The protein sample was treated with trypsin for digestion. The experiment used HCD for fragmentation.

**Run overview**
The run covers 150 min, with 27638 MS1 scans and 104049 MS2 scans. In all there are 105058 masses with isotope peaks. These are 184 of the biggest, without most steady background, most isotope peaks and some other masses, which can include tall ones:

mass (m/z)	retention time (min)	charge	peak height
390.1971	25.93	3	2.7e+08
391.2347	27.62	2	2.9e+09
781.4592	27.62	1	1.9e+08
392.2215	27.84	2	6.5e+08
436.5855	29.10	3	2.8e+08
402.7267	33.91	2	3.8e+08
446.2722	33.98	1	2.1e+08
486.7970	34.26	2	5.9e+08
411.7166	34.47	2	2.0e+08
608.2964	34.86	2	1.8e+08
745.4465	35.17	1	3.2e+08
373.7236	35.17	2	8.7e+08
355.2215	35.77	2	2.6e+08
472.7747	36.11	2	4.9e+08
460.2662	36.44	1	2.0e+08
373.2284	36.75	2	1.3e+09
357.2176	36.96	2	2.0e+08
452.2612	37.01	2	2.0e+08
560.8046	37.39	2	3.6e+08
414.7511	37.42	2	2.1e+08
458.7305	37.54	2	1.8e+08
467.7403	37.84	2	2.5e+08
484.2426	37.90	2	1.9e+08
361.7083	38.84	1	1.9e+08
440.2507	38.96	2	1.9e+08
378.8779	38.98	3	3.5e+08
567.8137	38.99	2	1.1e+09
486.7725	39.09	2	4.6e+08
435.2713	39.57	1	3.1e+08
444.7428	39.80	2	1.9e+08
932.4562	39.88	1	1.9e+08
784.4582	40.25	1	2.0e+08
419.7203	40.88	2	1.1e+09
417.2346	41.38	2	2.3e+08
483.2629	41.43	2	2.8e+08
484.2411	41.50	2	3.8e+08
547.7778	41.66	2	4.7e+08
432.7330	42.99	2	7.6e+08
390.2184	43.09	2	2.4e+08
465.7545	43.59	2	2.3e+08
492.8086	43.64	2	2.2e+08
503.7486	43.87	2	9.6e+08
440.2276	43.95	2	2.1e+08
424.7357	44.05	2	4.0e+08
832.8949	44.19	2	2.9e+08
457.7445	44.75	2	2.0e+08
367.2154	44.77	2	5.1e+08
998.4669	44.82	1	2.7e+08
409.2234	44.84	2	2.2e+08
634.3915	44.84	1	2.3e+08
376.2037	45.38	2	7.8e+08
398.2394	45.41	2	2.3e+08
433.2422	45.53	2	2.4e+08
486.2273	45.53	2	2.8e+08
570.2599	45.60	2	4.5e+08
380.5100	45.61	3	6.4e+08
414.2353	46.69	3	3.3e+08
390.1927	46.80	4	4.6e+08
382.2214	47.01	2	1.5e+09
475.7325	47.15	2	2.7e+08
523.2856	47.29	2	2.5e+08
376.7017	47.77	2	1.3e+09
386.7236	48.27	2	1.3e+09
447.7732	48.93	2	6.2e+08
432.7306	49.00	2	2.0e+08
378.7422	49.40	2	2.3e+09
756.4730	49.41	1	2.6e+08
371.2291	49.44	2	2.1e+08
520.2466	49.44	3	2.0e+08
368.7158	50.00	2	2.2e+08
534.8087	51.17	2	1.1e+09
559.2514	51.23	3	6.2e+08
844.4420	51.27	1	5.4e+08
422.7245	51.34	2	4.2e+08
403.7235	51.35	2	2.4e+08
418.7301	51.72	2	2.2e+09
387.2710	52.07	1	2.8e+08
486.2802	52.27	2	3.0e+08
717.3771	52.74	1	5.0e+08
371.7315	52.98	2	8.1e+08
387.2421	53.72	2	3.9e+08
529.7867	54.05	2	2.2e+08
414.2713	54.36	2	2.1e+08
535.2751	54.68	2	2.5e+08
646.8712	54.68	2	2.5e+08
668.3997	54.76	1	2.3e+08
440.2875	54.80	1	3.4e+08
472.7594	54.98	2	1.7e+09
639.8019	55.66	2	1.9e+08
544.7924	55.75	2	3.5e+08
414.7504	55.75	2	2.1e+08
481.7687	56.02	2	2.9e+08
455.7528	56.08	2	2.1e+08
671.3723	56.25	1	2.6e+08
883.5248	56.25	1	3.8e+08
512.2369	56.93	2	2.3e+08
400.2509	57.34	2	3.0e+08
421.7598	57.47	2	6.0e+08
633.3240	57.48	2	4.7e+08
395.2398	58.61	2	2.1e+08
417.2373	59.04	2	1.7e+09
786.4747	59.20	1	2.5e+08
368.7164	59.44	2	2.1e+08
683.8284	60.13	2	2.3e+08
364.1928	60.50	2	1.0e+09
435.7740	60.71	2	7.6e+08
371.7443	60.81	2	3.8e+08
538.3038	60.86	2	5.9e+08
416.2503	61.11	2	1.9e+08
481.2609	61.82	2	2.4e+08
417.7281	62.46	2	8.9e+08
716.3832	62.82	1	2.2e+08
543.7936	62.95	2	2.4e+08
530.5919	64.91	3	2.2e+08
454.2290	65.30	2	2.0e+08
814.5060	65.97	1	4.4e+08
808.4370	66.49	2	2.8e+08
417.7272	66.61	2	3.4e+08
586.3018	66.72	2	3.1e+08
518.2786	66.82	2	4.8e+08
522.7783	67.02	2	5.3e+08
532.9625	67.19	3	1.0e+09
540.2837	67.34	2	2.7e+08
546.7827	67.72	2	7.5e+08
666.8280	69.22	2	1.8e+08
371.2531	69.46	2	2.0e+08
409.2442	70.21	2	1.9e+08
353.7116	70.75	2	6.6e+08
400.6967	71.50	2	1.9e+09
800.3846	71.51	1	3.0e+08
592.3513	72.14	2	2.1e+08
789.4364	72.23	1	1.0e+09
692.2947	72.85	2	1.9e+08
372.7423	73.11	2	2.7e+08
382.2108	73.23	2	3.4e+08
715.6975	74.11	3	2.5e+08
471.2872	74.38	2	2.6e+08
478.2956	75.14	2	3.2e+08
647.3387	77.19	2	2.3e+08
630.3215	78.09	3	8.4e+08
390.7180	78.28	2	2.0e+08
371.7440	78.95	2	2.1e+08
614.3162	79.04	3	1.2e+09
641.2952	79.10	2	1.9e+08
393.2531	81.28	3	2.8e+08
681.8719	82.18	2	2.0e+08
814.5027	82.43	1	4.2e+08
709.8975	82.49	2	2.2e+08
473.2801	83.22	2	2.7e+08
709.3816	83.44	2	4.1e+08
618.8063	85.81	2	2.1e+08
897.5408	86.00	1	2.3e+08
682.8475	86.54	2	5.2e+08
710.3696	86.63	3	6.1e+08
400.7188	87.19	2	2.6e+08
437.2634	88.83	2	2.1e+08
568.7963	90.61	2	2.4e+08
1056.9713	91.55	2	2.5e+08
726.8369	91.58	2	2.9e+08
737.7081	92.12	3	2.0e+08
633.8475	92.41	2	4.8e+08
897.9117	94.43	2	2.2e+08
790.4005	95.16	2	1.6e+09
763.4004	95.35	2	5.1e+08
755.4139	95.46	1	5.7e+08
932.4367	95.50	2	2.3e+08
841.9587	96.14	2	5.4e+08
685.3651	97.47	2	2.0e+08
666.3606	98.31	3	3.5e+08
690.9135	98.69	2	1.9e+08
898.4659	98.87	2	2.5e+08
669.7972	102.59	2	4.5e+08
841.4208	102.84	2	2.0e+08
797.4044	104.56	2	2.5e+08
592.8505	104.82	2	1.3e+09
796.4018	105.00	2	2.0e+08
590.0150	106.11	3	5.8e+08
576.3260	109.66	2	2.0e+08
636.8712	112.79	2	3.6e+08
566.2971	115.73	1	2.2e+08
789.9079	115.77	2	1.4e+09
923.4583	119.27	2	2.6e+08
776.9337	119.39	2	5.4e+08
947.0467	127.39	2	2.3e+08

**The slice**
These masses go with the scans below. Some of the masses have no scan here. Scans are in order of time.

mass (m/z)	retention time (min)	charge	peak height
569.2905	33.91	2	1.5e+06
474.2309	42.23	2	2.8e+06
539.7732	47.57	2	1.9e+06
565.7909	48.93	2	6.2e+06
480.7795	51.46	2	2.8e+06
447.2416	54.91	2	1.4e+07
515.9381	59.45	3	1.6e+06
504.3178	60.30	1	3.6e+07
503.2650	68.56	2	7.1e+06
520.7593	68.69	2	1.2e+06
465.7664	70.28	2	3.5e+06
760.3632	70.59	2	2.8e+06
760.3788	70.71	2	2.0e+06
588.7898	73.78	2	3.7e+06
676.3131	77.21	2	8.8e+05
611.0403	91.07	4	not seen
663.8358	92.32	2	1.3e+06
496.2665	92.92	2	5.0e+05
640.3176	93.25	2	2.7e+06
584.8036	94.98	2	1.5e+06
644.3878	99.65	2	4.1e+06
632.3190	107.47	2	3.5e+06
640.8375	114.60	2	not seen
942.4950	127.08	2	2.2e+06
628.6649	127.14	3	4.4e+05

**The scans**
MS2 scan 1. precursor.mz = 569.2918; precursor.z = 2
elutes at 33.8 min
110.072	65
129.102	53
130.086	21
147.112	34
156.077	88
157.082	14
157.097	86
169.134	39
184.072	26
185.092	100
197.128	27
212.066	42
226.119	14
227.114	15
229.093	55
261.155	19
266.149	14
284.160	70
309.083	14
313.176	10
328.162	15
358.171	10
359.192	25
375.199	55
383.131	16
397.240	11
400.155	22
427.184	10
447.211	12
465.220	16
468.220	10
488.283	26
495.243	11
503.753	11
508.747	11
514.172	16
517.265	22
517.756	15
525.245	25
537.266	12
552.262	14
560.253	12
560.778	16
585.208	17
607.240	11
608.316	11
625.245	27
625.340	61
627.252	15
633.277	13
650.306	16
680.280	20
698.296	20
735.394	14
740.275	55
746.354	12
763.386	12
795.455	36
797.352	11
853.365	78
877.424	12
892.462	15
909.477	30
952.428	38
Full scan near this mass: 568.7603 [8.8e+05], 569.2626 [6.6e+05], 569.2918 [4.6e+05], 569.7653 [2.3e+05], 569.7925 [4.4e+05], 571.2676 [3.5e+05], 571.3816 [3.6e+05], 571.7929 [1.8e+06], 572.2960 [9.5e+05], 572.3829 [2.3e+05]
Match: NNNGIHINNK
Certainty: 99%
Annotation:
110.072 imm(H)
129.102 y1-H2O
130.086 y1-NH3
147.112 y1
212.066 b2-NH3
229.093 b2
261.155 y2
313.176 y5++
358.171 y3-NH3
375.199 y3
383.131 b4-NH3
400.155 b4
488.283 y4
503.753 y9-NH3++
560.778 precursor-NH3++
608.316 y5-NH3
625.340 y5
633.277 b6-NH3
650.306 b6
735.394 a7
746.354 b7-NH3
763.386 b7
795.455 y7
877.424 b8
892.462 y8-NH3
909.477 y8

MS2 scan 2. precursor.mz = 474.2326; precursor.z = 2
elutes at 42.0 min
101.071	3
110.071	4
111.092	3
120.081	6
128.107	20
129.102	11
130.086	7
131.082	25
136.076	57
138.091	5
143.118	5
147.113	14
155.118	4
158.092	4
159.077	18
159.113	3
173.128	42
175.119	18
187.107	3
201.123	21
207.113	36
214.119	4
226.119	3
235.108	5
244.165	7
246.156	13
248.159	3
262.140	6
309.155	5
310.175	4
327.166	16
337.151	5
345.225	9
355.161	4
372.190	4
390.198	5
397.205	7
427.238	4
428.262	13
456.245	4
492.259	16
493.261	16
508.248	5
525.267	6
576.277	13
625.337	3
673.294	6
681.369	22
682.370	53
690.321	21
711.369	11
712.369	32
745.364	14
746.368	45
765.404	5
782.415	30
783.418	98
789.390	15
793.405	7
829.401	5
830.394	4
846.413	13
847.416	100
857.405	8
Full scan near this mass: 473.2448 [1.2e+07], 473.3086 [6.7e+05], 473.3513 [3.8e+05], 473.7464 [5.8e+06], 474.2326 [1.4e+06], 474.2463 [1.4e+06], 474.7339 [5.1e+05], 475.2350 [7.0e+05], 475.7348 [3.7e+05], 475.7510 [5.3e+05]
Match: SAVNWQDK
Certainty: 90%
Annotation:
101.071 imm(Q)
129.102 y1-H2O
130.086 y1-NH3
131.082 a2
147.113 y1
159.077 b2
262.140 y2
337.151 y5-NH3++
355.161 b4-NH3
372.190 b4
390.198 y3
576.277 y4
673.294 y5-NH3
690.321 y5
789.390 y6

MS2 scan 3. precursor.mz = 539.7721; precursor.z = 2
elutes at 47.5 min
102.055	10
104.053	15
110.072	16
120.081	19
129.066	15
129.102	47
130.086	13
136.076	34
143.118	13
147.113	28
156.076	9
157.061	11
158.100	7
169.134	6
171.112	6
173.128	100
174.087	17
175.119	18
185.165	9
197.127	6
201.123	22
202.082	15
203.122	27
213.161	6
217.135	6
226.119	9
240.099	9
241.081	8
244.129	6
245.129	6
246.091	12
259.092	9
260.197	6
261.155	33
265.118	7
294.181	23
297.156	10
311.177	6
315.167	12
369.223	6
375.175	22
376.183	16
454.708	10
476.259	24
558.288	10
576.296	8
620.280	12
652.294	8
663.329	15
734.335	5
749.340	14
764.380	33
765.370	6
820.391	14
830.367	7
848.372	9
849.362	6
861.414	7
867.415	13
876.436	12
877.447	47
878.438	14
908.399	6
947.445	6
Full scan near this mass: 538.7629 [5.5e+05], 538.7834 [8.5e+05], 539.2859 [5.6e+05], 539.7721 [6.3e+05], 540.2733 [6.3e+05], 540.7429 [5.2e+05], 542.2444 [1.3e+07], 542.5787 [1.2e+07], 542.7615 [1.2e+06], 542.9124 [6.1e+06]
Match: NSLTSSLDNK
Certainty: 99%
Annotation:
129.102 y1-H2O
130.086 y1-NH3
147.113 y1
174.087 a2
202.082 b2
244.129 y2-NH3
261.155 y2
297.156 b3-H2O
315.167 b3
376.183 y3
558.288 y5-H2O
576.296 y5
663.329 y6
764.380 y7

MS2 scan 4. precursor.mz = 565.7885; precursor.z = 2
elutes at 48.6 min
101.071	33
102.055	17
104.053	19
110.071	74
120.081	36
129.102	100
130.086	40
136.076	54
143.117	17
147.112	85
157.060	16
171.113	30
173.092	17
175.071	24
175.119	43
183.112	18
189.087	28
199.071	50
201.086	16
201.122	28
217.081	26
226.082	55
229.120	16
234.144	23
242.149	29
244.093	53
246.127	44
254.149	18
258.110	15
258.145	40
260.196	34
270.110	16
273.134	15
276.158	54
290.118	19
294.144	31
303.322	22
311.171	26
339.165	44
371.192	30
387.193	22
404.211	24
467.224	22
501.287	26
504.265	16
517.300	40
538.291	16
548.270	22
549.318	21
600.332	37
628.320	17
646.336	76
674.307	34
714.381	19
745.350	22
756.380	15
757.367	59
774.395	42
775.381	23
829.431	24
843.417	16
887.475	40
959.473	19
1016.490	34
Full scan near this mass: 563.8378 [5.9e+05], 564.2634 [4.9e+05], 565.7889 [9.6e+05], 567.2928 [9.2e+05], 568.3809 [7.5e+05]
Match: ENLQELQEK
Certainty: 99%
Annotation:
101.071 imm(Q)
102.055 a1
129.102 y1-H2O
130.086 y1-NH3
147.112 y1
226.082 b2-H2O
244.093 b2
258.145 y2-H2O
276.158 y2
339.165 b3-H2O
371.192 int LQE
387.193 y3-NH3
404.211 y3
467.224 b4-H2O
517.300 y4
628.320 y5-H2O
646.336 y5
756.380 y6-H2O
757.367 y6-NH3
774.395 y6
887.475 y7

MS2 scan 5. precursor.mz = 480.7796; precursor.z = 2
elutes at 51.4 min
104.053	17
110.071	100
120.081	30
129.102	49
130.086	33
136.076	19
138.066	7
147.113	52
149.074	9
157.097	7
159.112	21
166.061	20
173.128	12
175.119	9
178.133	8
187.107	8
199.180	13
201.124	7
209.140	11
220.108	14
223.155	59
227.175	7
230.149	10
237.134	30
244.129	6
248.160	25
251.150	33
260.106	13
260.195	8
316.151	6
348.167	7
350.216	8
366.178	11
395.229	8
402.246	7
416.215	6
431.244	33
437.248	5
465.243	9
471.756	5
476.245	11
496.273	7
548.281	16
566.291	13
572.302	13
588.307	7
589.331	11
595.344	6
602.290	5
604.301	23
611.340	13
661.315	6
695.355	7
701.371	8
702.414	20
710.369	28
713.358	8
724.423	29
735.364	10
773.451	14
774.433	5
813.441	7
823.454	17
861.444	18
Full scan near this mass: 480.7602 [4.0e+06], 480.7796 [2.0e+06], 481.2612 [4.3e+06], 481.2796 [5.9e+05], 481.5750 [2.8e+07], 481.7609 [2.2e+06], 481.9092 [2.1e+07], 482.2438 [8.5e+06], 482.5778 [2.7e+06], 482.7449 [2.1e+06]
Match: VHLSTYLK
Certainty: 99%
Annotation:
110.071 imm(H)
129.102 y1-H2O
130.086 y1-NH3
136.076 imm(Y)
147.113 y1
209.140 a2
237.134 b2
260.195 y2
350.216 b3
431.244 y7++
437.248 b4
611.340 y5
724.423 y6

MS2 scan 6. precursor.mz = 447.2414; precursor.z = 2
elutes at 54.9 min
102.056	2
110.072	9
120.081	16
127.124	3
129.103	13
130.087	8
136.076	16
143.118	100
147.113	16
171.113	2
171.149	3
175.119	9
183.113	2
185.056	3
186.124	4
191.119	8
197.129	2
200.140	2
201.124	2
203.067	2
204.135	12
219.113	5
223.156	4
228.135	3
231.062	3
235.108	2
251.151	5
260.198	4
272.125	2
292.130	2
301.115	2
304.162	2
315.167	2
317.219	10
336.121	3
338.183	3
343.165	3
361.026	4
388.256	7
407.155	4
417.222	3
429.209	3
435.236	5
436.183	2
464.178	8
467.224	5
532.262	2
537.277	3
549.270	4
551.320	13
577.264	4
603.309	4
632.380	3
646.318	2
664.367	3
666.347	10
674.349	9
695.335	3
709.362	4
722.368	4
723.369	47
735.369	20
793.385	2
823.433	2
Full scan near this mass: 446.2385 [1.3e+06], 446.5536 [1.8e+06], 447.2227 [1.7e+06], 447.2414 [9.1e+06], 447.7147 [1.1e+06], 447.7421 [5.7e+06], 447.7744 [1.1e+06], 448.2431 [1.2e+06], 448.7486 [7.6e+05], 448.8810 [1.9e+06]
Match: NIYEGGLK
Certainty: 70%
Annotation:
102.056 imm(E)
129.103 y1-H2O
130.087 y1-NH3
136.076 imm(Y)
147.113 y1
200.140 a2
228.135 b2
260.198 y2
317.219 y3
549.270 a5
577.264 b5
666.347 y6

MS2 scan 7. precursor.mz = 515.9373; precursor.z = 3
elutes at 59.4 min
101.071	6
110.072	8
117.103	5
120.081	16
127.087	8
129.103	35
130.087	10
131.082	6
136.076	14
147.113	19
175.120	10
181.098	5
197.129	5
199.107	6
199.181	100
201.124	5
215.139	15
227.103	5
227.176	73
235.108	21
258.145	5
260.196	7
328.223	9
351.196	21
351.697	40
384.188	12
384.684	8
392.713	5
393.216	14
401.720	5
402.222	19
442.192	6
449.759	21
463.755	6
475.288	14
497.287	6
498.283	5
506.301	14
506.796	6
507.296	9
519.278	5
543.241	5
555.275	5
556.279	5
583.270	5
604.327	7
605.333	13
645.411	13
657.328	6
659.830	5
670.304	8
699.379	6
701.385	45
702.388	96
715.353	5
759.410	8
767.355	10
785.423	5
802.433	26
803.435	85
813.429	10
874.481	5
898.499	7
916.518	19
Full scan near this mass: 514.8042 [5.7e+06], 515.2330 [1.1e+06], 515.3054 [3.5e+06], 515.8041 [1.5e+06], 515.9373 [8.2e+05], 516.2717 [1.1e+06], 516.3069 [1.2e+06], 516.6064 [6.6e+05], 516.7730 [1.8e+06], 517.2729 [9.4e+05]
Match: VQGNC(+57.02)IEILKDEK
Certainty: 90%
Annotation:
101.071 imm(Q)
129.103 y1-H2O
130.087 y1-NH3
147.113 y1
258.145 y2-H2O
519.278 y4
659.830 y11++
715.353 y12-NH3++
874.481 y7

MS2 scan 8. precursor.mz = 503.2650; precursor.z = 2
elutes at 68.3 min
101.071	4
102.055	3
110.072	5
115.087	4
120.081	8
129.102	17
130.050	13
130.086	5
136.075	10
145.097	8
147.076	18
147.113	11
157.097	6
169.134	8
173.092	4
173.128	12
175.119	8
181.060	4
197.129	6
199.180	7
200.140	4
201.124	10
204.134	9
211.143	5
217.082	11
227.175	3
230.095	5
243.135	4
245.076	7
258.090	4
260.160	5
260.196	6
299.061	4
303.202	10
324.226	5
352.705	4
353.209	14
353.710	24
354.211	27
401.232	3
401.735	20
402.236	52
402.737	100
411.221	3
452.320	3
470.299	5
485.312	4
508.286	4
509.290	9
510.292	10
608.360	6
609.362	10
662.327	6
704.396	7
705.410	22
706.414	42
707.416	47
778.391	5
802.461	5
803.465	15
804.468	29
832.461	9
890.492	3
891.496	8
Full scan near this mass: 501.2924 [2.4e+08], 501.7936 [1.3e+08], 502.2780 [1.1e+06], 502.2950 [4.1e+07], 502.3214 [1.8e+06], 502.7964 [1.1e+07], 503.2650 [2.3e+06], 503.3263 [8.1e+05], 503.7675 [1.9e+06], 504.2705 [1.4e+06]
Match: DEYKPILQ
Certainty: 70%
Annotation:
101.071 imm(Q)
102.055 imm(E)
130.050 y1-NH3
136.075 imm(Y)
147.076 y1
217.082 a2
243.135 y2-NH3
245.076 b2
260.160 y2
470.299 y4
890.492 y7

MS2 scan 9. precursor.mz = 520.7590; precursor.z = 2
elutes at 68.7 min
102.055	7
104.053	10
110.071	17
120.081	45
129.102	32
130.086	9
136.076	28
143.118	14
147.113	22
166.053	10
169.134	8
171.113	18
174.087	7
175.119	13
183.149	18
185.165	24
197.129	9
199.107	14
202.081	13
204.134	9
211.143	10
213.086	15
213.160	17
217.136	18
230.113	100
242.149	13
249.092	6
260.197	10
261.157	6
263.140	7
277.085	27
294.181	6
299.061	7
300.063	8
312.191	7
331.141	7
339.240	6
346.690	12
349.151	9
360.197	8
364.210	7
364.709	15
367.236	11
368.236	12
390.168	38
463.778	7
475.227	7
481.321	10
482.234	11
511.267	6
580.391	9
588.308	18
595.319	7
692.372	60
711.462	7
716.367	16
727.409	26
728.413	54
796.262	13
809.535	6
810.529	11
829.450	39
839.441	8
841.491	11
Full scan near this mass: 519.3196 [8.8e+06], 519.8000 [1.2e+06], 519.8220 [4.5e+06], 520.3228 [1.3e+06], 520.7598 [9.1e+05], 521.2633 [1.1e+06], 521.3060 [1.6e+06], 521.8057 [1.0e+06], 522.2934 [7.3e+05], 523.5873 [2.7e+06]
Match: NSFPLYSGR
Certainty: 98%
Annotation:
120.081 imm(F)
136.076 imm(Y)
174.087 a2
175.119 y1
202.081 b2
331.141 b3-H2O
346.690 y6++
349.151 b3
482.234 y4
595.319 y5
692.372 y6
839.441 y7

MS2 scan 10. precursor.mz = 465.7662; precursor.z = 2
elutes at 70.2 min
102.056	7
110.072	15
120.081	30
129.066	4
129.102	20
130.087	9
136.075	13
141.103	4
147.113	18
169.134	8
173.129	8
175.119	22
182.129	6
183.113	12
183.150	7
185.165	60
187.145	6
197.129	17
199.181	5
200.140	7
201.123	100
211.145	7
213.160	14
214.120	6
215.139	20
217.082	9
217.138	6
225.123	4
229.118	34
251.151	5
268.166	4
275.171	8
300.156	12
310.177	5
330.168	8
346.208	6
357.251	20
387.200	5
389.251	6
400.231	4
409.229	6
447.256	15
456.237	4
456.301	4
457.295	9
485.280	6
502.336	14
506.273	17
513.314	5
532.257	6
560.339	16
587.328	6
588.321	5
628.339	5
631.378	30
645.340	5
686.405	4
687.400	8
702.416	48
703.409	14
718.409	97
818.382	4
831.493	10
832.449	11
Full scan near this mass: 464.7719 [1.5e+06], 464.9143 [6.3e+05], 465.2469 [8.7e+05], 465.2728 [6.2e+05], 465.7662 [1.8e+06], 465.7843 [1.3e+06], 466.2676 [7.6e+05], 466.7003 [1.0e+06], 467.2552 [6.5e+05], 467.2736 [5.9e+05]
Match: DLAALTAGAK
Certainty: 99%
Annotation:
129.102 y1-H2O
130.087 y1-NH3
147.113 y1
200.140 y2-H2O
201.123 a2
229.118 b2
275.171 y3
300.156 b3
346.208 y4
447.256 y5
560.339 y6
631.378 y7
702.416 y8

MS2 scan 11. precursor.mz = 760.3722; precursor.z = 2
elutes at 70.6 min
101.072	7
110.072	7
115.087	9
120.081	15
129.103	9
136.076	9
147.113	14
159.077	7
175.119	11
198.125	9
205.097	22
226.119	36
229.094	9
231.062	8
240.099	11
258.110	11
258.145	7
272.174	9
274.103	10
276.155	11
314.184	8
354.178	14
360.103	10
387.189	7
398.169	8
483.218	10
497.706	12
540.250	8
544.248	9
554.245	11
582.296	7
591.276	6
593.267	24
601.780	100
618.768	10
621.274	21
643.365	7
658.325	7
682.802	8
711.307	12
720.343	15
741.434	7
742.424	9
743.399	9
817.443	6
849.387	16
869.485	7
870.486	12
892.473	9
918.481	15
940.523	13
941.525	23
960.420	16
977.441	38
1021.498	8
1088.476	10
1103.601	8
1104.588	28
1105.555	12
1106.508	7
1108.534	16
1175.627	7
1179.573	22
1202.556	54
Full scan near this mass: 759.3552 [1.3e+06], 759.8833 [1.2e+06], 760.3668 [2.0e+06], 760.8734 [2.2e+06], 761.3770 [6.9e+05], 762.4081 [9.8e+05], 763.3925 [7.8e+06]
Match: FGLPQQEVSEEEK
Certainty: 99%
Annotation:
101.072 imm(Q)
120.081 imm(F)
129.103 y1-H2O
147.113 y1
198.125 int PQ-CO
205.097 b2
226.119 int PQ
240.099 int QE-H2O
258.110 int QE
258.145 y2-H2O
276.155 y2
354.178 int PQQ
387.189 y3-H2O
483.218 int PQQE
544.248 y9-H2O++
593.267 y10-NH3++
601.780 y10++
621.274 y5
658.325 y11++
720.343 y6
849.387 y7
960.420 y8-NH3
977.441 y8
1088.476 y9-NH3
1202.556 y10

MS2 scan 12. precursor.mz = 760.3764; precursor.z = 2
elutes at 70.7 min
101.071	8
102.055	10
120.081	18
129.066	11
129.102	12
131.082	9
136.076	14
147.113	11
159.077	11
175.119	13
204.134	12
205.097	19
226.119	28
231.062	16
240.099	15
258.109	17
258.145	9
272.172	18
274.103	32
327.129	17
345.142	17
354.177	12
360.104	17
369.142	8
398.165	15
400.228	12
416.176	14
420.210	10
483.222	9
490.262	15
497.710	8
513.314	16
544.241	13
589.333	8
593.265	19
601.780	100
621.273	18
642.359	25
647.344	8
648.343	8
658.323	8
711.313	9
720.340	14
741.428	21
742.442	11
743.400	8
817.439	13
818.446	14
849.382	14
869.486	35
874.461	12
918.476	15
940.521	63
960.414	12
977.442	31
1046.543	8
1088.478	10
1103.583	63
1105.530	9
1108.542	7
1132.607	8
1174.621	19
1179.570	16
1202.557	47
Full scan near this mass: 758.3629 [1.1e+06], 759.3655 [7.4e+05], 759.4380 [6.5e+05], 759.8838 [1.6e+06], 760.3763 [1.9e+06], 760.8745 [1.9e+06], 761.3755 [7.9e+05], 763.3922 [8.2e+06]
Same precursor as scan 11 and at about the same time. The peaks in common include that scan's y1, y5, y6, y7, y8, y10, y10++ and y11++.
Match: FGLPQQEVSEEEK
Certainty: 90%
Annotation:
101.071 imm(Q)
102.055 imm(E)
120.081 imm(F)
129.102 y1-H2O
147.113 y1
205.097 b2
258.145 y2-H2O
354.177 int PQQ
483.222 int PQQE
593.265 y10-NH3++
601.780 y10++
621.273 y5
658.323 y11++
720.340 y6
849.382 y7
960.414 y8-NH3
977.442 y8
1088.478 y9-NH3
1202.557 y10

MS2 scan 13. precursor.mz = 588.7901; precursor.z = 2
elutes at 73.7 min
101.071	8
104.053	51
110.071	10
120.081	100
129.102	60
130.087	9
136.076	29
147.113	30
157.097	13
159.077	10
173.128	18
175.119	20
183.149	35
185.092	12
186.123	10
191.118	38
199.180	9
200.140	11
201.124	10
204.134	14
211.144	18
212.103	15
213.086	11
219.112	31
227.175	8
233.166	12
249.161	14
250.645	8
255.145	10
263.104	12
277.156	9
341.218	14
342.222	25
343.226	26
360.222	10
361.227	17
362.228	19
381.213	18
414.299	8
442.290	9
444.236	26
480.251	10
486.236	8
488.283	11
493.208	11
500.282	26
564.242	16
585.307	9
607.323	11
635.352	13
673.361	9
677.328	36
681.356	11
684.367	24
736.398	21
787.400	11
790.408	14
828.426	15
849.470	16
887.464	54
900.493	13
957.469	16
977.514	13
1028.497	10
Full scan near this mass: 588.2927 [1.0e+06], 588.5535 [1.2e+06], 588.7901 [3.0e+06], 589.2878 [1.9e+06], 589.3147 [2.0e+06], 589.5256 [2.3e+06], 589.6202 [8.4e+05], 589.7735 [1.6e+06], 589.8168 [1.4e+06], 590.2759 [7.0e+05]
Match: TGMPILAC(+57.02)ADK
Certainty: 99%
Annotation:
104.053 imm(M)
129.102 y1-H2O
130.087 y1-NH3
147.113 y1
159.077 b2
444.236 y8++
493.208 y4
564.242 y5
677.328 y6
684.367 b7
790.408 y7
887.464 y8

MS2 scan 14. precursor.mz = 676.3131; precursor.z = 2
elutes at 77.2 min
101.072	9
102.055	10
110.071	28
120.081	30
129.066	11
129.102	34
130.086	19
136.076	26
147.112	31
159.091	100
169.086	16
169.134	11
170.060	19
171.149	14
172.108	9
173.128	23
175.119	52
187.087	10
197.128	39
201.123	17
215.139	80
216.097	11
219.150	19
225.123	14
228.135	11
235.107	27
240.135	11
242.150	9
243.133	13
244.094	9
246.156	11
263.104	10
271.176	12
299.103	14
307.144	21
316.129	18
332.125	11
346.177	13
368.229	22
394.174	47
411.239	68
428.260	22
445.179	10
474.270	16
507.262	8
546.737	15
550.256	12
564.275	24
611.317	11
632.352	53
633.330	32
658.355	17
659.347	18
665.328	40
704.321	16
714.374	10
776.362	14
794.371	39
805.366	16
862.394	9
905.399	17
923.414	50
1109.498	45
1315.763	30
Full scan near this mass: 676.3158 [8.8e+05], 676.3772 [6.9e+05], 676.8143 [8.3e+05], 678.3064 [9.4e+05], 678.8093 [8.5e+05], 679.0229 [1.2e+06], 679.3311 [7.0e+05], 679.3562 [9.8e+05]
Match: EIWEETGISC(+57.02)K
Certainty: 99%
Annotation:
102.055 a1
129.102 y1-H2O
130.086 y1-NH3
147.112 y1
159.091 imm(W)
215.139 a2
225.123 b2-H2O
243.133 b2
307.144 y2
394.174 y3
507.262 y4
546.737 y9-NH3++
564.275 y5
665.328 y6
776.362 y7-H2O
794.371 y7
905.399 y8-H2O
923.414 y8
1109.498 y9

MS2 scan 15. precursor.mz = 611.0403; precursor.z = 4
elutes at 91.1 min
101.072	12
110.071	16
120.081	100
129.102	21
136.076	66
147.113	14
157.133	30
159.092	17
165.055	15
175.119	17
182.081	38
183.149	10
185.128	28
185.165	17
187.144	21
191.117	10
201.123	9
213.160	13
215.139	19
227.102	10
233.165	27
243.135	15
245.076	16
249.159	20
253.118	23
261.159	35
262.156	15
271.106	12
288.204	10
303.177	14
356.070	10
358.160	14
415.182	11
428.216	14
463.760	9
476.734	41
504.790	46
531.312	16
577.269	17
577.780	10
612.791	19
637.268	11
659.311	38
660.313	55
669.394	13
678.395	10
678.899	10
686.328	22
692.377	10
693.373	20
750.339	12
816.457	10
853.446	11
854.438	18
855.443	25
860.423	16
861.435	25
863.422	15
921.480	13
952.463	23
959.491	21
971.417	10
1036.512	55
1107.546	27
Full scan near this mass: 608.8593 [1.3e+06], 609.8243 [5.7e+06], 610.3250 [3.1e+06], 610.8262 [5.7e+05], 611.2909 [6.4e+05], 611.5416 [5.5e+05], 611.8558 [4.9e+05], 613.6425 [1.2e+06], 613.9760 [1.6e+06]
Match: no peptide assigned

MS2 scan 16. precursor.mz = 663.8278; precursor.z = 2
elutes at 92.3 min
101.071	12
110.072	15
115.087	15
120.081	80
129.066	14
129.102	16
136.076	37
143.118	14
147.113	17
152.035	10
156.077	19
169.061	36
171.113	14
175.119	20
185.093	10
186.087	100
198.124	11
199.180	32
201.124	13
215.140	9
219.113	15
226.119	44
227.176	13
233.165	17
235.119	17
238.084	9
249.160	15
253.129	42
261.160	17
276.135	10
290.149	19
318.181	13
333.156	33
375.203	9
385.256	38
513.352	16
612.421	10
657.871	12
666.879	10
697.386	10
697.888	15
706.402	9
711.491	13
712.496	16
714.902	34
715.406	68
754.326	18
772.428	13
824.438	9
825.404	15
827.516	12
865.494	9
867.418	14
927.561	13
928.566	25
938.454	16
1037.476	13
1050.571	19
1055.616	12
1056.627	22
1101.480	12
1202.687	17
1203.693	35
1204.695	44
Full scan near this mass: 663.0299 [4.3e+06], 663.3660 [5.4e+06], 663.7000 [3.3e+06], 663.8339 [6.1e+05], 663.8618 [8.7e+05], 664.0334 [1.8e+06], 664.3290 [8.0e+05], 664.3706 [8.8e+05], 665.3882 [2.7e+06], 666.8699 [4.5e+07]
Match: VAFAALC(+57.02)LNNPH
Certainty: 80%
Annotation:
110.072 imm(H)
120.081 imm(F)
143.118 a2
156.077 y1
171.113 b2
235.119 y2-H2O
253.129 y2
318.181 b3
754.326 y6
867.418 y7
938.454 y8

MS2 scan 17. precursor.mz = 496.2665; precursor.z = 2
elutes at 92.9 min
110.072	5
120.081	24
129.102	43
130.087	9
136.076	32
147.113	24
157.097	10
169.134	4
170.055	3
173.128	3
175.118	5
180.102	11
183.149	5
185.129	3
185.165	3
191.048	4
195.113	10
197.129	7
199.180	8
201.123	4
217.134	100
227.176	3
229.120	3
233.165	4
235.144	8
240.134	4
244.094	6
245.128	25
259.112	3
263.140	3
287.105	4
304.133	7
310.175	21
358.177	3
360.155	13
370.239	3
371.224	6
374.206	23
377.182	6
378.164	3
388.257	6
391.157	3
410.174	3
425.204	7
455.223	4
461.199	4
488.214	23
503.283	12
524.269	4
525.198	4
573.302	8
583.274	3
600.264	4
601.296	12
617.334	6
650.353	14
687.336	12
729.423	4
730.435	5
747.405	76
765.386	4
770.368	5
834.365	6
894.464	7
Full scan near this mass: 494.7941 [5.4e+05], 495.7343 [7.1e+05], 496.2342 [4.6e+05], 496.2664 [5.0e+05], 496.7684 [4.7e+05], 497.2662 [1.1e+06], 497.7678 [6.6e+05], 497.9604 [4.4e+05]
Match: PFPFDQLK
Certainty: 99%
Annotation:
120.081 imm(F)
129.102 y1-H2O
130.087 y1-NH3
147.113 y1
217.134 a2
244.094 int DQ
245.128 b2
360.155 int PFD
371.224 y3-NH3
374.206 y6++
388.257 y3
488.214 int PFDQ
503.283 y4
601.296 int PFDQL
650.353 y5
747.405 y6
894.464 y7

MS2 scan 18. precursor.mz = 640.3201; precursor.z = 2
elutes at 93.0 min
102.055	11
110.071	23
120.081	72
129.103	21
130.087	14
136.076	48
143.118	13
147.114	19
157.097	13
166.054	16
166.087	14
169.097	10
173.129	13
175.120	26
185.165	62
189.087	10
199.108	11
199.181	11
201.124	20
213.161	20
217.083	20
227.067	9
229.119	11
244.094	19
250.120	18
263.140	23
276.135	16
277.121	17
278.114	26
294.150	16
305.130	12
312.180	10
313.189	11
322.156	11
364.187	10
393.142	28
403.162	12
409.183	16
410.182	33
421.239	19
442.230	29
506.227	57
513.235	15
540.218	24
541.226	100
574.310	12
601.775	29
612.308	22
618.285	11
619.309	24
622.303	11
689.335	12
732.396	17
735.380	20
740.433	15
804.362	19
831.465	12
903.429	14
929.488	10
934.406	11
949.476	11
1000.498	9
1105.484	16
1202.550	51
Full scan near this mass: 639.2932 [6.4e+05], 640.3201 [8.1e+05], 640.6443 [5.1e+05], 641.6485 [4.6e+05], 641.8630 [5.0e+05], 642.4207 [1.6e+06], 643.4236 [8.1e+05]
Match: EDGFVILPDM(+15.99)K
Certainty: 99%
Annotation:
102.055 a1
120.081 imm(F)
129.103 y1-H2O
130.087 y1-NH3
147.114 y1
217.083 a2
227.067 b2-H2O
276.135 y2-H2O
277.121 y2-NH3
294.150 y2
409.183 y3
442.230 y4-CH4SO
506.227 y4
619.309 y5
732.396 y6
831.465 y7

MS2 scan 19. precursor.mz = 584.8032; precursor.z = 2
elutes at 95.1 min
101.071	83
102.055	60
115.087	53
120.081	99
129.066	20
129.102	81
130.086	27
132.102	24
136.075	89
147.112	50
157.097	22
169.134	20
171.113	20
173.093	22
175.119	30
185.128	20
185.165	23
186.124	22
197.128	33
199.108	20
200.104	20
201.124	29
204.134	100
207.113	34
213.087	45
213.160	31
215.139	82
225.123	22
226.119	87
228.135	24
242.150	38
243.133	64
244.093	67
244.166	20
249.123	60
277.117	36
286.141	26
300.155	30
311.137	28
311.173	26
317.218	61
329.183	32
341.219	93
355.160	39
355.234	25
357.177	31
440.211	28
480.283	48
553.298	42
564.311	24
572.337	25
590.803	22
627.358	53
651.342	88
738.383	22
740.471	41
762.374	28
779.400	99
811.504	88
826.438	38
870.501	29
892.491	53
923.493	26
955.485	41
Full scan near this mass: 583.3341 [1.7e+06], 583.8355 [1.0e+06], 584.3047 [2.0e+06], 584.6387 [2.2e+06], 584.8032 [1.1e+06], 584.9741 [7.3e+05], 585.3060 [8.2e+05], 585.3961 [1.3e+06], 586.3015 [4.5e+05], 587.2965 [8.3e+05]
Match: EFIQSFIER
Certainty: 99%
Annotation:
101.071 imm(Q)
102.055 a1
120.081 imm(F)
175.119 y1
249.123 a2
277.117 b2
329.183 int IQS
564.311 y4
651.342 y5
762.374 y6-NH3
779.400 y6
892.491 y7

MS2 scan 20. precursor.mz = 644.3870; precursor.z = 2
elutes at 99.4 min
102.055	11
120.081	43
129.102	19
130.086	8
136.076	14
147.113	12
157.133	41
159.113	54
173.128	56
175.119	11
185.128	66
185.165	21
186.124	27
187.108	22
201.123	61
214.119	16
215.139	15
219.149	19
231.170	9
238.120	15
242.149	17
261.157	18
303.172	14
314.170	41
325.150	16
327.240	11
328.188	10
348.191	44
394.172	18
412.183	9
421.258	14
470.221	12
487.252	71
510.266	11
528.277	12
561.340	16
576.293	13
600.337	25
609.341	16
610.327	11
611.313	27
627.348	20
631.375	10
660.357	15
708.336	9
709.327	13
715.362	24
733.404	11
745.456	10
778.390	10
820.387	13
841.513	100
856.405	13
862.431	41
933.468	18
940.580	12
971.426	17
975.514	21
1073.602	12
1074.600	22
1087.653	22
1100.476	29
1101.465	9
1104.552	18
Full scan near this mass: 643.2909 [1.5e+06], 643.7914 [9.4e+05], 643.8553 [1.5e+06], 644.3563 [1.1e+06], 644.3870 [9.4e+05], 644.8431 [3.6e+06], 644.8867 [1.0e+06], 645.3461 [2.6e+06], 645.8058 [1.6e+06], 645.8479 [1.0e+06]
Match: TVFVPLTVGGGIK
Certainty: 90%
Annotation:
120.081 imm(F)
129.102 y1-H2O
130.086 y1-NH3
147.113 y1
173.128 a2
201.123 b2
214.119 int VGG
348.191 b3
421.258 y9++
631.375 y7
841.513 y9
940.580 y10
1087.653 y11
Probably co-isolated: LAELFDLPENK (2+), giving b2 185.128, y2 261.157, b3 314.170, y4 487.252, y5 600.337, y6 715.362, y7 862.431, y8 975.514, y9 1104.552

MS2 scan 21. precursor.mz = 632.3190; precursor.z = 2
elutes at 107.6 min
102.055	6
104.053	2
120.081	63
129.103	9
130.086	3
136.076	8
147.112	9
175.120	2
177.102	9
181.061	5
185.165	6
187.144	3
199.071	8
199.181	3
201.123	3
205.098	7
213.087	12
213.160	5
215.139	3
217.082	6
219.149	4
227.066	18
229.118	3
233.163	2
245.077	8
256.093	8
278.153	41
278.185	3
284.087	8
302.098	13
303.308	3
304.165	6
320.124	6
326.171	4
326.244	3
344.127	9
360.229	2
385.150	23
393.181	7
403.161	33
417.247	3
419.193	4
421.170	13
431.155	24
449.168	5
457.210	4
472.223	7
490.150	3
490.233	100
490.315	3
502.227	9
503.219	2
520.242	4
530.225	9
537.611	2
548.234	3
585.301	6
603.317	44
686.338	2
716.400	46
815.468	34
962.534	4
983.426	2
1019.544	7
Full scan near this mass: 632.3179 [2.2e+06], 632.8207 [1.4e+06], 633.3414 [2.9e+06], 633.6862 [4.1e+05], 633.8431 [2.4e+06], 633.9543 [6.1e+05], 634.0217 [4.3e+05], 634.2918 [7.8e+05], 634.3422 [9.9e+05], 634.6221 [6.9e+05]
Compared with scan 18, this peptide measures about 16.00 Da lighter. Shared peaks include that scan's y1. Shifted by that mass: scan 18's y2 to 278.153, y3 to 393.181, y4 to 490.233, y5 to 603.317, y6 to 716.400.
Match: EDGFVILPDMK
Certainty: 99%
Annotation:
102.055 a1
104.053 imm(M)
120.081 imm(F)
129.103 y1-H2O
130.086 y1-NH3
147.112 y1
177.102 int GF-CO
185.165 int VI-CO
205.098 int GF
213.087 int PD
213.160 int VI
217.082 a2
227.066 b2-H2O
245.077 b2
278.153 y2
284.087 b3-H2O
302.098 b3
304.165 int GFV
320.124 int DGF
326.171 int LPD
326.244 int VIL
344.127 int PDM
360.229 int FVI
393.181 y3
417.247 int GFVI
419.193 int DGFV
421.170 a4
431.155 b4-H2O
449.168 b4
457.210 int LPDM
472.223 y4-H2O
490.233 y4
520.242 a5
530.225 b5-H2O
548.234 b5
585.301 y5-H2O
603.317 y5
716.400 y6
815.468 y7
962.534 y8

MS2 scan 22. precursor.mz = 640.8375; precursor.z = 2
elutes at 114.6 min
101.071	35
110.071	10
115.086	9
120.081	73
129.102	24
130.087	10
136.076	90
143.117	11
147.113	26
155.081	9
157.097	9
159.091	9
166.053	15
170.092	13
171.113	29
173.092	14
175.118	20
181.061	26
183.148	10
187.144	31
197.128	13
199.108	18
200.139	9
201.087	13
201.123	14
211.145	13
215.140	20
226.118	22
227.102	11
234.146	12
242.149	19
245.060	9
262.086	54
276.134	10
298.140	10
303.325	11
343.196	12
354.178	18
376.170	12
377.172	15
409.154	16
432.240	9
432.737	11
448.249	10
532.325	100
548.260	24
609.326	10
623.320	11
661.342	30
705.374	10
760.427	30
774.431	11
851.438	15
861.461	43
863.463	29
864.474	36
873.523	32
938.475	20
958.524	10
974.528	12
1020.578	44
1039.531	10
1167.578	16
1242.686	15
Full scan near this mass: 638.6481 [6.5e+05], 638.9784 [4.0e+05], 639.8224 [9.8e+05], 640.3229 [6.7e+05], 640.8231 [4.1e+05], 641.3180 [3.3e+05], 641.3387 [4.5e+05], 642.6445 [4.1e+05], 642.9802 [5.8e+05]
Match: IGATSIEDFISK
Certainty: 99%
Annotation:
120.081 imm(F)
129.102 y1-H2O
130.087 y1-NH3
143.117 a2
147.113 y1
171.113 b2
234.146 y2
242.149 b3
343.196 b4
609.326 y5
851.438 y7
938.475 y8
1039.531 y9
1167.578 y11

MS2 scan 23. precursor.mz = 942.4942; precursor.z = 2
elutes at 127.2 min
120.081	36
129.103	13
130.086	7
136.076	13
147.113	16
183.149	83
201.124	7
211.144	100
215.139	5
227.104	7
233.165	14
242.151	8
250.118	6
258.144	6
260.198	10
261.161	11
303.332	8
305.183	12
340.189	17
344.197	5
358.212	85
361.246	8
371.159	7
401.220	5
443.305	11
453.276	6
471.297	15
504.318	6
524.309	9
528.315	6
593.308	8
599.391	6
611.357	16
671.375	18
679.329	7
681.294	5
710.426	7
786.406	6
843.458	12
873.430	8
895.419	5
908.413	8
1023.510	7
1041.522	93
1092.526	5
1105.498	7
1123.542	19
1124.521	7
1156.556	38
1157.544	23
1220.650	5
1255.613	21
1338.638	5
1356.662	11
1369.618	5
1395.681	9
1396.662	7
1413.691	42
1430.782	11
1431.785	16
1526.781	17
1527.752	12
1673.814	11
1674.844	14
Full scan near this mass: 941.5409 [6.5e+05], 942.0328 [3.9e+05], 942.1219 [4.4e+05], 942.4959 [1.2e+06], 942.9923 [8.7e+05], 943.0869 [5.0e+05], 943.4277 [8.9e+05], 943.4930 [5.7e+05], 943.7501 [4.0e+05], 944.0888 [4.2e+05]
Match: PIFLGTVDPASDFYTLK
Certainty: 99%
Annotation:
120.081 imm(F)
129.103 y1-H2O
130.086 y1-NH3
136.076 imm(Y)
147.113 y1
183.149 a2
201.124 int TV
211.144 b2
215.139 int TL
233.165 int IF-CO
258.144 int GTV
260.198 y2
261.161 int IF
358.212 b3
361.246 y3
371.159 int DPAS
443.305 a4
471.297 b4
524.309 y4
528.315 b5
611.357 b6-H2O
671.375 y5
710.426 b7-H2O
786.406 y6
843.458 b8
873.430 y7
1023.510 y9-H2O
1041.522 y9
1156.556 y10
1255.613 y11
1338.638 y12-H2O
1356.662 y12
1395.681 y13-H2O
1396.662 y13-NH3
1413.691 y13
1526.781 y14
1673.814 y15

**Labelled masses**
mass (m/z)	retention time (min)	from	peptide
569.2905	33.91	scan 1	NNNGIHINNK
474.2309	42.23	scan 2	SAVNWQDK
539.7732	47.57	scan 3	NSLTSSLDNK
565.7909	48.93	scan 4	ENLQELQEK
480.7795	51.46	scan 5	VHLSTYLK
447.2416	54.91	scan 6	NIYEGGLK (uncertain)
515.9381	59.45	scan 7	VQGNC(+57.02)IEILKDEK
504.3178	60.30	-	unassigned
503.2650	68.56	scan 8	DEYKPILQ (uncertain)
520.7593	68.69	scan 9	NSFPLYSGR
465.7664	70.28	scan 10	DLAALTAGAK
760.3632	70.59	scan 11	FGLPQQEVSEEEK
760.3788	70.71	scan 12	FGLPQQEVSEEEK
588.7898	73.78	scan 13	TGMPILAC(+57.02)ADK
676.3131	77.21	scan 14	EIWEETGISC(+57.02)K
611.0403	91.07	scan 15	unassigned
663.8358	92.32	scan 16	VAFAALC(+57.02)LNNPH (uncertain)
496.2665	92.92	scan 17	PFPFDQLK
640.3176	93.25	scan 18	EDGFVILPDM(+15.99)K
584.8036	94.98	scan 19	EFIQSFIER
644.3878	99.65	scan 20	TVFVPLTVGGGIK
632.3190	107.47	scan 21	EDGFVILPDMK
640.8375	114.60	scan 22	IGATSIEDFISK
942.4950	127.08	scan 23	PIFLGTVDPASDFYTLK
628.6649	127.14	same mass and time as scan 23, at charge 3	PIFLGTVDPASDFYTLK